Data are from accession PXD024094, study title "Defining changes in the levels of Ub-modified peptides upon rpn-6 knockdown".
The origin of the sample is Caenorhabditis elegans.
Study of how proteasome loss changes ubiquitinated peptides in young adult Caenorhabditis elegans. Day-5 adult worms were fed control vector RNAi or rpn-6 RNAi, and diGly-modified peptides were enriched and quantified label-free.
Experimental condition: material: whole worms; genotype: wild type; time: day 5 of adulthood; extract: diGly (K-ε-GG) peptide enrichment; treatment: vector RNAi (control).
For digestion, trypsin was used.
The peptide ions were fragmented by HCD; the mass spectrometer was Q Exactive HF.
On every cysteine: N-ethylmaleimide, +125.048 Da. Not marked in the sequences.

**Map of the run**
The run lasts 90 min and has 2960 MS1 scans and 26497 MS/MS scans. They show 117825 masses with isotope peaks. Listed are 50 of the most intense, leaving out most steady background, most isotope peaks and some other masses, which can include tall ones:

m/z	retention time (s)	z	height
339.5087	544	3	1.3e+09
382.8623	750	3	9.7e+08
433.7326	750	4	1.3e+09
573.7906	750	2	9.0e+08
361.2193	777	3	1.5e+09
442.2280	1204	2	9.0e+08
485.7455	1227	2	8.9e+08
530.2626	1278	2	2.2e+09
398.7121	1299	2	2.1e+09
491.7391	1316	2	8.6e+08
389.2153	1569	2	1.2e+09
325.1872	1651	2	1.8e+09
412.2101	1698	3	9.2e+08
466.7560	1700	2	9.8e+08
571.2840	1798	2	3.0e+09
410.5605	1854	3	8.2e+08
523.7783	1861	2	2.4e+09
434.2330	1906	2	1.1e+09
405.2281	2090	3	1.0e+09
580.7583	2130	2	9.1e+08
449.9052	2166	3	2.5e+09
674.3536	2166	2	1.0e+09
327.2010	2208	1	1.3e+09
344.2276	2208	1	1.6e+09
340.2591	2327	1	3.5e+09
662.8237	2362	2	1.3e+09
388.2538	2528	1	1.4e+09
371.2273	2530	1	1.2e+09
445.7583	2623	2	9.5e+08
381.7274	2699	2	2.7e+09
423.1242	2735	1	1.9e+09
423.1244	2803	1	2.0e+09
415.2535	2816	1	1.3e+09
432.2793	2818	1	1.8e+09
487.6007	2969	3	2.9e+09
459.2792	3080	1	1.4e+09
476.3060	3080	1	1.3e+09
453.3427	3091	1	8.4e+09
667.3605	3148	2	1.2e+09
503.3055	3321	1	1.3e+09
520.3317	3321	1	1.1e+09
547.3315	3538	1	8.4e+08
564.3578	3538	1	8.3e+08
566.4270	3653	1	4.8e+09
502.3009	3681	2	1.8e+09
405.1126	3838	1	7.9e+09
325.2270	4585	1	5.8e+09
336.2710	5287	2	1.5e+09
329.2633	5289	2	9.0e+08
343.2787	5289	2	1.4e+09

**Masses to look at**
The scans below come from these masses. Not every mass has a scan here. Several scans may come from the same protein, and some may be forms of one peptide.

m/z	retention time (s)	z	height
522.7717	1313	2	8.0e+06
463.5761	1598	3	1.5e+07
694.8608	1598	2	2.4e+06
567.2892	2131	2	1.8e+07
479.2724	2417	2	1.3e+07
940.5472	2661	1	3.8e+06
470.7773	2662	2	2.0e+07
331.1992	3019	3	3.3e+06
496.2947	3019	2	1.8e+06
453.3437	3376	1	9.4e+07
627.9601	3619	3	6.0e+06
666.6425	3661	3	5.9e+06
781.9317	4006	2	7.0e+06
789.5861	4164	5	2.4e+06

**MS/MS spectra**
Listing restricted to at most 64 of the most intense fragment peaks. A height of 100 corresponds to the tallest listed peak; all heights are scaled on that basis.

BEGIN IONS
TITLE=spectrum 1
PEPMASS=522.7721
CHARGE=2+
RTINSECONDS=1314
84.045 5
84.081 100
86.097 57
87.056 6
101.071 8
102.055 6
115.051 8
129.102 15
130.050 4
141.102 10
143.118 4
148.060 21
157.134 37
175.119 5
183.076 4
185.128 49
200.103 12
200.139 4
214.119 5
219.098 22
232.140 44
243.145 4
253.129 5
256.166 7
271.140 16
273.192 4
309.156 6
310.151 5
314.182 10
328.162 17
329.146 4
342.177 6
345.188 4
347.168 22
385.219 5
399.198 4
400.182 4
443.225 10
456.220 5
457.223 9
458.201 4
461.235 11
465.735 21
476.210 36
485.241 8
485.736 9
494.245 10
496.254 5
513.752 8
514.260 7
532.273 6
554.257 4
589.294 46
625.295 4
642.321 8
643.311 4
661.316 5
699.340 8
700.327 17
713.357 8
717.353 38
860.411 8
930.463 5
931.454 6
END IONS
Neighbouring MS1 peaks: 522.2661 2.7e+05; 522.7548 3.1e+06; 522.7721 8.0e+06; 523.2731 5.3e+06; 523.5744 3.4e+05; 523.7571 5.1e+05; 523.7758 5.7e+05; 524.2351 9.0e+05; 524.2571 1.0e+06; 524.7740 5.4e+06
Rank 1: LAAQEAK(gg)AE
Confidence: 0.99
Protein: Neuropeptide-like peptide 36 (C24A3.2, Q18124)
Ions assigned:
m/z 84.045: immonium E-H2O
m/z 86.097: immonium L/I
m/z 101.071: immonium Q
m/z 102.055: immonium E
m/z 130.050: y1-H2O
m/z 148.060: y1
m/z 157.134: a2
m/z 185.128: b2
m/z 219.098: y2
m/z 256.166: b3
m/z 271.140: AAQ internal
m/z 329.146: AQE internal
m/z 385.219: AK(gg)A internal
m/z 400.182: AAQE internal
m/z 443.225: y3-H2O
m/z 457.223: y8-H2O 2+
m/z 461.235: y3
m/z 514.260: parent-NH3 2+
m/z 532.273: y4
m/z 643.311: y5-H2O
m/z 661.316: y5
m/z 860.411: y7
m/z 931.454: y8

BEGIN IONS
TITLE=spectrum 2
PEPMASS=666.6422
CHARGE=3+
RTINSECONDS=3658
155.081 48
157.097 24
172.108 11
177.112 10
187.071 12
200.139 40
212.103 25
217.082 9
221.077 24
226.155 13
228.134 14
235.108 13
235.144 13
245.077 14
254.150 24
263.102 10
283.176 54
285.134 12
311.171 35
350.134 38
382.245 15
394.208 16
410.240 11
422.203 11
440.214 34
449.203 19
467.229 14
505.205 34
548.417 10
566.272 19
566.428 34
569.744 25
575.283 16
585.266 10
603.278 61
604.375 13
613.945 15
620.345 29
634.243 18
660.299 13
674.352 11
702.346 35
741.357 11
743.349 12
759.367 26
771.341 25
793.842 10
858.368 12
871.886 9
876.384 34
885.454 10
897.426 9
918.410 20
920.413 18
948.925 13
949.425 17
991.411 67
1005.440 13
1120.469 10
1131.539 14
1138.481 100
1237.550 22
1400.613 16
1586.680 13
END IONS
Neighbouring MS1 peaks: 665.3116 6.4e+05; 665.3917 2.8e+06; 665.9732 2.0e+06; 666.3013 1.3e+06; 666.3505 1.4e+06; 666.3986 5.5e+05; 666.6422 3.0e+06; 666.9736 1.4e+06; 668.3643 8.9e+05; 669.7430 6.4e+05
Rank 1: VGPGVGEYVFDK(gg)EHFSD as its M+2 isotope
Confidence: 0.99
Protein: Ferritin (ftn-2, Q9TYS3)
Ions assigned:
m/z 155.081: GP internal
m/z 157.097: b2
m/z 187.071: GE internal
m/z 212.103: GPG internal
m/z 221.077: y2
m/z 226.155: a3
m/z 235.108: FS internal
m/z 254.150: b3
m/z 263.102: FD internal
m/z 283.176: a4
m/z 285.134: HF internal
m/z 311.171: b4
m/z 350.134: y3-H2O
m/z 382.245: a5
m/z 410.240: b5
m/z 440.214: PGVGE internal
m/z 449.203: VGEY internal
m/z 505.205: y4
m/z 569.744: y8 2+
m/z 603.278: PGVGEY internal
m/z 613.945: y15 3+
m/z 634.243: y5
m/z 660.299: parent-NH3 3+
m/z 741.357: b8-H2O
m/z 759.367: b8
m/z 793.842: y12 2+
m/z 858.368: y6-H2O
m/z 871.886: y14 2+
m/z 876.384: y6
m/z 920.413: y15 2+
m/z 948.925: y16 2+
m/z 949.425: y16 2+ M+1
m/z 991.411: y7
m/z 1120.469: y8-H2O
m/z 1138.481: y8
m/z 1237.550: y9
m/z 1400.613: y10
m/z 1586.680: y12

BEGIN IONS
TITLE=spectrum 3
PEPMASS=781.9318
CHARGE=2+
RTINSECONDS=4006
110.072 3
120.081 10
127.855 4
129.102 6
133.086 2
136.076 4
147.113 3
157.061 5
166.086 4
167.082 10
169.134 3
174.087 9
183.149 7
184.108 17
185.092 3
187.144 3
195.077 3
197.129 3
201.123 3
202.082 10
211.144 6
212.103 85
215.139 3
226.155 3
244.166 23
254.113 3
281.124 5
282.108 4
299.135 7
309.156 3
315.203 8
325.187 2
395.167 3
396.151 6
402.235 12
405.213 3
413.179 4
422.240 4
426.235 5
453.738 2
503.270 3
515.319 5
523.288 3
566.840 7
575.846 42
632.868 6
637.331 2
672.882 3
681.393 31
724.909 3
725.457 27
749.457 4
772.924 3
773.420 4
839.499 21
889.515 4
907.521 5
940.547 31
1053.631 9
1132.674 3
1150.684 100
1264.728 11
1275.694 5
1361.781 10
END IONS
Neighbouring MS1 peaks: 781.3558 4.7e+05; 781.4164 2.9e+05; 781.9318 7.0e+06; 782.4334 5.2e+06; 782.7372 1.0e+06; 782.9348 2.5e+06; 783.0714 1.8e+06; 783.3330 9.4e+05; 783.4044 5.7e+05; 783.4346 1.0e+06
Rank 1: NSPNPLTNPLLSAPK
Confidence: 0.99
Protein: DUF1525 domain-containing protein (d1054.10, Q18943)
Ions assigned:
m/z 129.102: y1-H2O
m/z 147.113: y1
m/z 167.082: SP-H2O internal
m/z 174.087: a2
m/z 183.149: PL-CO internal
m/z 184.108: PN-CO internal
m/z 185.092: SP internal
m/z 187.144: LT-CO internal
m/z 197.129: LT-H2O internal
m/z 201.123: LS internal
m/z 202.082: b2
m/z 211.144: PL internal
m/z 212.103: PN internal
m/z 215.139: LT internal
m/z 226.155: y2-H2O
m/z 244.166: y2
m/z 281.124: b3-H2O
m/z 282.108: b3-NH3
m/z 299.135: b3
m/z 309.156: PNP internal
m/z 315.203: y3
m/z 325.187: NPL internal
m/z 395.167: b4-H2O
m/z 396.151: b4-NH3
m/z 402.235: y4
m/z 413.179: b4
m/z 422.240: PNPL internal
m/z 426.235: NPLT internal
m/z 515.319: y5
m/z 523.288: PNPLT internal
m/z 566.840: y11-H2O 2+
m/z 575.846: y11 2+
m/z 632.868: y12 2+
m/z 637.331: PNPLTN internal
m/z 672.882: y13-NH3 2+
m/z 681.393: y13 2+
m/z 724.909: y14 2+
m/z 725.457: y7
m/z 772.924: parent-H2O 2+
m/z 773.420: parent-NH3 2+
m/z 839.499: y8
m/z 940.547: y9
m/z 1053.631: y10
m/z 1132.674: y11-H2O
m/z 1150.684: y11
m/z 1264.728: y12
m/z 1361.781: y13

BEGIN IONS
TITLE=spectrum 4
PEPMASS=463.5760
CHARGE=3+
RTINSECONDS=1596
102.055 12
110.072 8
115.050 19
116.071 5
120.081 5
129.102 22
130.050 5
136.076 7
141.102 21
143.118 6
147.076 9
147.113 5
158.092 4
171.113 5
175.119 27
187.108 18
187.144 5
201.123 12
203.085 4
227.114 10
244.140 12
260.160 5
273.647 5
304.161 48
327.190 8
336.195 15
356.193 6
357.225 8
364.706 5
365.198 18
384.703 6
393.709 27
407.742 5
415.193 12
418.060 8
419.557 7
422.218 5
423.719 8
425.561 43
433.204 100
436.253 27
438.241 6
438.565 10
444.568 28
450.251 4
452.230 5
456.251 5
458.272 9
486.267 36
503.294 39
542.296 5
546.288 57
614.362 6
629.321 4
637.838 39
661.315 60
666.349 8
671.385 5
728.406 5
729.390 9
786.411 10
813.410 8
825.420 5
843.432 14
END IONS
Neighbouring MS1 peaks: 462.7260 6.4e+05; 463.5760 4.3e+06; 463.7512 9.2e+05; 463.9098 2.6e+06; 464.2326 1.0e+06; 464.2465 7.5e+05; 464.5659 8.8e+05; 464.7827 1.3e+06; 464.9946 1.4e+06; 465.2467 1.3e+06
Rank 1: SRLEK(gg)DIEER
Confidence: 0.99
Protein: EEA1 (eea-1, G5ED80)
Ions assigned:
m/z 102.055: immonium E
m/z 158.092: y1-NH3
m/z 175.119: y1
m/z 227.114: b2-NH3
m/z 244.140: b2
m/z 273.647: y4 2+
m/z 304.161: y2
m/z 356.193: b5-NH3 2+
m/z 357.225: b3
m/z 364.706: b5 2+
m/z 415.193: y3-H2O
m/z 422.218: b6 2+
m/z 433.204: y3
m/z 452.230: y6 2+
m/z 458.272: a4
m/z 486.267: b4
m/z 546.288: y4
m/z 661.315: y5
m/z 728.406: b5
m/z 825.420: b6-H2O
m/z 843.432: b6

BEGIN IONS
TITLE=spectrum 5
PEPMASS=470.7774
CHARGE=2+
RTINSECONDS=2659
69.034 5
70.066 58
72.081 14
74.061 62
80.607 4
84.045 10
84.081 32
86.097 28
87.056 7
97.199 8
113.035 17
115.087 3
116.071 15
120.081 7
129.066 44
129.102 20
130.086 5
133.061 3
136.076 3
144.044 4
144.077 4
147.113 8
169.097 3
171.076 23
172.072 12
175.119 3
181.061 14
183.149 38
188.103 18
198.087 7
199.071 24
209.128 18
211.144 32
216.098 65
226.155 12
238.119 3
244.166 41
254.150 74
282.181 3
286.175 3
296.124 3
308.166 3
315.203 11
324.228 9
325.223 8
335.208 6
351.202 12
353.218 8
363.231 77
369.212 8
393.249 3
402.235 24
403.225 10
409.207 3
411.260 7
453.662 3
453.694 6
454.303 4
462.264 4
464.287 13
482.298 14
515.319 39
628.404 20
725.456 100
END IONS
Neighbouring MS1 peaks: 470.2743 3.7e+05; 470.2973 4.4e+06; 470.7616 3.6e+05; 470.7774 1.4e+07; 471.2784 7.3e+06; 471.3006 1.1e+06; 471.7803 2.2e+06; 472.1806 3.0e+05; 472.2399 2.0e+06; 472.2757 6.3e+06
Relative to scan 3, the neutral mass is about 622.31 Da lighter. The peaks in common include scan 3's y1, y2, y3, y4, y5 and y7.
Rank 1: TNPLLSAPK
Confidence: 0.99
Protein: DUF1525 domain-containing protein (d1054.10, Q18943)
Ions assigned:
m/z 70.066: immonium P
m/z 74.061: a1
m/z 84.081: immonium K-NH3
m/z 86.097: immonium L/I
m/z 87.056: immonium N
m/z 129.102: y1-H2O
m/z 130.086: y1-NH3
m/z 147.113: y1
m/z 169.097: AP internal
m/z 183.149: PL-CO internal
m/z 188.103: a2
m/z 198.087: b2-H2O
m/z 199.071: b2-NH3
m/z 211.144: PL internal
m/z 216.098: b2
m/z 226.155: y2-H2O
m/z 244.166: y2
m/z 296.124: b3-NH3
m/z 315.203: y3
m/z 324.228: PLL internal
m/z 363.231: y7 2+
m/z 369.212: LSAP internal
m/z 402.235: y4
m/z 409.207: b4-NH3
m/z 411.260: PLLS internal
m/z 462.264: parent-NH3 2+
m/z 482.298: PLLSA internal
m/z 515.319: y5
m/z 628.404: y6
m/z 725.456: y7

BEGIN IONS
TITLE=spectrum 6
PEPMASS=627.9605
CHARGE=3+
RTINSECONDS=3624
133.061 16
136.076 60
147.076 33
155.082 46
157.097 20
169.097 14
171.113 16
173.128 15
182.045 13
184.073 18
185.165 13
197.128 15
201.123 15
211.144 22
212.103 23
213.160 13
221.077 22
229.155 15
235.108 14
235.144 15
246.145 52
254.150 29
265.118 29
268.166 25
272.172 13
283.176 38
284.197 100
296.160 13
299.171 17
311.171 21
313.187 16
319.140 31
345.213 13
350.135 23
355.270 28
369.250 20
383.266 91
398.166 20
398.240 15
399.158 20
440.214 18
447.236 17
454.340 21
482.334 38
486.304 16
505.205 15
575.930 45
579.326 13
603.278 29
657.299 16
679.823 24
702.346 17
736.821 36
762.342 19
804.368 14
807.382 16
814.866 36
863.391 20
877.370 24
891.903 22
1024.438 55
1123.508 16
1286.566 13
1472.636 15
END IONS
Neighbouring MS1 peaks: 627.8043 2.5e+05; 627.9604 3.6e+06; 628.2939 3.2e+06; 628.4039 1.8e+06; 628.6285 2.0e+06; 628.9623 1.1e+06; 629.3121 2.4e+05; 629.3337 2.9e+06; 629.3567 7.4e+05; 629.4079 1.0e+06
Rank 1: VGPGVGEYVFDKEHFSD
Confidence: 0.99
Protein: Ferritin (ftn-2, Q9TYS3)
Ions assigned:
m/z 136.076: immonium Y
m/z 157.097: b2
m/z 212.103: GPG internal
m/z 221.077: y2
m/z 254.150: b3
m/z 283.176: a4
m/z 311.171: b4
m/z 350.135: y3-H2O
m/z 440.214: PGVGE internal
m/z 505.205: y4
m/z 575.930: y15 3+
m/z 603.278: PGVGEY internal
m/z 736.821: y12 2+
m/z 762.342: y6
m/z 814.866: y14 2+
m/z 863.391: y15 2+
m/z 877.370: y7
m/z 891.903: y16 2+
m/z 1024.438: y8
m/z 1123.508: y9
m/z 1286.566: y10
m/z 1472.636: y12

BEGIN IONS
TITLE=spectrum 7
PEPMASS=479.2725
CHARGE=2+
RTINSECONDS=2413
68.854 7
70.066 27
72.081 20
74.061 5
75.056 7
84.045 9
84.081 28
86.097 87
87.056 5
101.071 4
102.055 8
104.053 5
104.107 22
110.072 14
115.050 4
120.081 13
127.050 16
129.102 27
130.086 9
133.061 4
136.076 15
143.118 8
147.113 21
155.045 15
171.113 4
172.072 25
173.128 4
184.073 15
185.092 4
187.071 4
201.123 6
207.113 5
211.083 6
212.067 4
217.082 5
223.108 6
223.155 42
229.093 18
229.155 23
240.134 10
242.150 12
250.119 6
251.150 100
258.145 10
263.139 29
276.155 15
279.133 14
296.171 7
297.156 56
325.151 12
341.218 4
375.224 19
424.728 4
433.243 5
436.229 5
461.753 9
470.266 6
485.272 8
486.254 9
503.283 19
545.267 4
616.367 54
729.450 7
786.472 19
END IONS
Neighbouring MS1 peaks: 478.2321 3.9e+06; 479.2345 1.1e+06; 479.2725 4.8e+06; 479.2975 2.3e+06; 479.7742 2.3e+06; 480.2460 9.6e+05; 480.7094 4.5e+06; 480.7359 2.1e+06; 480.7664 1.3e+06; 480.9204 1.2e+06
Rank 1: GNGLIQVEK
Confidence: 0.99
Protein: Papilin (mig-6, O76840)
Ions assigned:
m/z 72.081: immonium V
m/z 84.045: immonium E-H2O
m/z 84.081: immonium K-NH3
m/z 86.097: immonium L/I
m/z 87.056: immonium N
m/z 101.071: immonium Q
m/z 102.055: immonium E
m/z 129.102: y1-H2O
m/z 130.086: y1-NH3
m/z 147.113: y1
m/z 155.045: b2-NH3
m/z 172.072: b2
m/z 211.083: b3-H2O
m/z 212.067: b3-NH3
m/z 229.093: b3
m/z 258.145: y2-H2O
m/z 276.155: y2
m/z 325.151: b4-NH3
m/z 341.218: IQV internal
m/z 375.224: y3
m/z 470.266: parent-H2O 2+
m/z 485.272: y4-H2O
m/z 486.254: y4-NH3
m/z 503.283: y4
m/z 616.367: y5
m/z 729.450: y6
m/z 786.472: y7

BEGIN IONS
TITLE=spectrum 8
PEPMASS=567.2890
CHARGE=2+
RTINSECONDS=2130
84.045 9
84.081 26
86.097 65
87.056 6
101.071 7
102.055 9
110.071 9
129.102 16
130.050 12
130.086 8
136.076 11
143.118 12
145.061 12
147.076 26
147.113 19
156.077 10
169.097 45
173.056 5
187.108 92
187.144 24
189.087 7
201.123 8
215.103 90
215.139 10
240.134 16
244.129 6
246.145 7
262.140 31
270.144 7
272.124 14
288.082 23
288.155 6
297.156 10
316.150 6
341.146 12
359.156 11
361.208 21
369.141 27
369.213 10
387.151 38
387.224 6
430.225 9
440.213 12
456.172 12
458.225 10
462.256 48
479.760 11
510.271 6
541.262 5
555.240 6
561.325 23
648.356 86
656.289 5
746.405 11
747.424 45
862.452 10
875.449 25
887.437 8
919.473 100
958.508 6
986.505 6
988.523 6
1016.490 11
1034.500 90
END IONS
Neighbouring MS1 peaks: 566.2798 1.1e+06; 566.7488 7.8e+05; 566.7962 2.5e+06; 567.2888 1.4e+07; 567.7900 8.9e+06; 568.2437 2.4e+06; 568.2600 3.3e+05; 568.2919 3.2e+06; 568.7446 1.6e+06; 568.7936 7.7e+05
Rank 1: VDGDVSVTVDK
Confidence: 0.99
Protein: Papilin (mig-6, O76840)
Ions assigned:
m/z 84.081: immonium K-NH3
m/z 129.102: y1-H2O
m/z 130.086: y1-NH3
m/z 145.061: DG-CO internal
m/z 147.113: y1
m/z 173.056: DG internal
m/z 187.108: a2
m/z 201.123: VT internal
m/z 215.103: b2
m/z 244.129: a3
m/z 262.140: y2
m/z 270.144: SVT-H2O internal
m/z 272.124: b3
m/z 288.082: DGD internal
m/z 288.155: SVT internal
m/z 316.150: TVD internal
m/z 359.156: a4
m/z 361.208: y3
m/z 369.141: b4-H2O
m/z 387.151: b4
m/z 387.224: VSVT internal
m/z 462.256: y4
m/z 555.240: b6-H2O
m/z 561.325: y5
m/z 648.356: y6
m/z 747.424: y7
m/z 862.452: y8
m/z 919.473: y9
m/z 1016.490: y10-H2O
m/z 1034.500: y10

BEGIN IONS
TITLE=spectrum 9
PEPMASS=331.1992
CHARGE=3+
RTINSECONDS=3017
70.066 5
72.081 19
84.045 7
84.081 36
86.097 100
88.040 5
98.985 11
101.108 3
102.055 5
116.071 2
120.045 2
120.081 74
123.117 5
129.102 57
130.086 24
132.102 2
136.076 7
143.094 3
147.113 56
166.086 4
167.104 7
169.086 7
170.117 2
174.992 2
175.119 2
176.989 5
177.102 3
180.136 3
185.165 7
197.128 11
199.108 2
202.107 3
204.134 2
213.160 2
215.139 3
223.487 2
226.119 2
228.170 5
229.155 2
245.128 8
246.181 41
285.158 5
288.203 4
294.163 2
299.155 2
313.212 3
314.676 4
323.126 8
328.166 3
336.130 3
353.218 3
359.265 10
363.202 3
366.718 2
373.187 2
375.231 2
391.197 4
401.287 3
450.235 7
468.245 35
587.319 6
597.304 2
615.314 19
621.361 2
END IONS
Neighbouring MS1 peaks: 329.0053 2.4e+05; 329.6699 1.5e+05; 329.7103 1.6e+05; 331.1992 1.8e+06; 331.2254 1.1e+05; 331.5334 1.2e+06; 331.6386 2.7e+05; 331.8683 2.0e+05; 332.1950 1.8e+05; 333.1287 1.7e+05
Rank 1: EIKDFLVK
Confidence: 0.98
Protein: Large ribosomal subunit protein eL38 (rpl-38, O17570)
Ions assigned:
m/z 72.081: immonium V
m/z 84.045: immonium E-H2O
m/z 84.081: immonium K-NH3
m/z 86.097: immonium L/I
m/z 88.040: immonium D
m/z 101.108: immonium K
m/z 102.055: a1
m/z 120.081: immonium F
m/z 129.102: y1-H2O
m/z 130.086: y1-NH3
m/z 147.113: y1
m/z 180.136: y3 2+
m/z 185.165: LV-CO internal
m/z 213.160: LV internal
m/z 215.139: a2
m/z 228.170: y2-H2O
m/z 229.155: y2-NH3
m/z 246.181: y2
m/z 353.218: b3-H2O
m/z 359.265: y3
m/z 366.718: y6-NH3 2+
m/z 375.231: y6 2+
m/z 391.197: KDF internal
m/z 468.245: b4-H2O
m/z 615.314: b5-H2O
m/z 621.361: y5

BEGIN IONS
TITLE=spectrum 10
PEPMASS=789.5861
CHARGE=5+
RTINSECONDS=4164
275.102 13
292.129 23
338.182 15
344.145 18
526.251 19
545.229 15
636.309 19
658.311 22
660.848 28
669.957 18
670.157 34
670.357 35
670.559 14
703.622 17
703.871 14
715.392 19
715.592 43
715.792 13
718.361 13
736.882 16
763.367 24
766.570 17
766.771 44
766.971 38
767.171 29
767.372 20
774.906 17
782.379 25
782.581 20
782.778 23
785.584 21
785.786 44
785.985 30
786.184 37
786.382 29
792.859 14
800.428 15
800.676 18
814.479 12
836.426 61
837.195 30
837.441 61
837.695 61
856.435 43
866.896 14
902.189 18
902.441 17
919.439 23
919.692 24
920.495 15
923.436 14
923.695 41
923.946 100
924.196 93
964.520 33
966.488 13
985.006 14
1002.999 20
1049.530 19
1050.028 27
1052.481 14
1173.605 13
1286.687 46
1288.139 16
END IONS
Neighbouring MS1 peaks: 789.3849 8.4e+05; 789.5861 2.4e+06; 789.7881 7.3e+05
Rank 1: LHSTAGNHN(deam)DAHLTDFIEEKYLDEQVKSINEFAR as its M+1 isotope
Confidence: 0.40
Also possible: LHSTAGN(deam)HNDAHLTDFIEEKYLDEQVKSINEFAR as its M+1 isotope (0.35); LHSTAGNHNDAHLTDFIEEKYLDEQVKSINEFAR as its M+2 isotope (0.15)
The 1 Da shift has two readings: isotope or deamidation.
Protein: Ferritin (ftn-2, Q9TYS3)
Ions assigned for the leading candidate:
m/z 338.182: b3
m/z 636.309: y5
m/z 660.848: y11 2+
m/z 718.361: y12 2+
m/z 766.771: y33 5+
m/z 766.971: y33 5+ M+1
m/z 767.171: y33 5+ M+2
m/z 767.372: y33 5+ M+3
m/z 774.906: y13 2+
m/z 785.786: parent-H2O 5+
m/z 785.985: parent-NH3 5+
m/z 786.184: parent-NH3 5+ M+1
m/z 786.382: parent-NH3 5+ M+2
m/z 836.426: y7
m/z 856.435: y14 2+
m/z 866.896: b16 2+
m/z 920.495: y15 2+
m/z 923.436: b17 2+
m/z 964.520: y8
m/z 985.006: y16 2+
m/z 1049.530: y17 2+
m/z 1050.028: y17 2+ M+1
m/z 1052.481: b19 2+

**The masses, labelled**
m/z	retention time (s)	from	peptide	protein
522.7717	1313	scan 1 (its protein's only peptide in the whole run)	LAAQEAK(gg)AE	C24A3.2 (rests on one peptide)
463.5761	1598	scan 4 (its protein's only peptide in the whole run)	SRLEK(gg)DIEER	eea-1 (rests on one peptide)
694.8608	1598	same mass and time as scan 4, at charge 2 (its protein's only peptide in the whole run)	SRLEK(gg)DIEER	eea-1 (rests on one peptide)
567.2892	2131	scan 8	VDGDVSVTVDK	mig-6
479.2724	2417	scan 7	GNGLIQVEK	mig-6
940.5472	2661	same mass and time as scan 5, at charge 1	TNPLLSAPK	DUF1525 domain-containing protein (Q18943)
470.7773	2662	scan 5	TNPLLSAPK	DUF1525 domain-containing protein (Q18943)
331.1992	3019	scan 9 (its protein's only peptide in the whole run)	EIKDFLVK	rpl-38 (rests on one peptide)
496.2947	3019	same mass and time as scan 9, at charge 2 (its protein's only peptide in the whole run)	EIKDFLVK	rpl-38 (rests on one peptide)
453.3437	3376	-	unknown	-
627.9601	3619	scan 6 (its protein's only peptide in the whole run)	VGPGVGEYVFDKEHFSD	ftn-2 (rests on one peptide)
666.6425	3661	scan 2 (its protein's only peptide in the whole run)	VGPGVGEYVFDK(gg)EHFSD as its M+2 isotope	ftn-2 (rests on one peptide)
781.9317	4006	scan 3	NSPNPLTNPLLSAPK	DUF1525 domain-containing protein (Q18943)
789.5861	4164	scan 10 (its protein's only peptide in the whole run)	LHSTAGNHN(deam)DAHLTDFIEEKYLDEQVKSINEFAR as its M+1 isotope (uncertain)	ftn-2 (rests on one peptide)

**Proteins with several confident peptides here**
- Scans 2, 6 and 10: 2 peptides of Ferritin (ftn-2, Q9TYS3). These scans cover residues 113-146 and 154-170 of its 170 residues.
- Scans 3 and 5: 2 peptides of DUF1525 domain-containing protein (d1054.10, Q18943). These scans cover residues 65-79 of its 188 residues.
- Scans 7 and 8: 2 peptides of Papilin (mig-6, O76840). These scans cover residues 60-70 and 277-285 of its 2167 residues.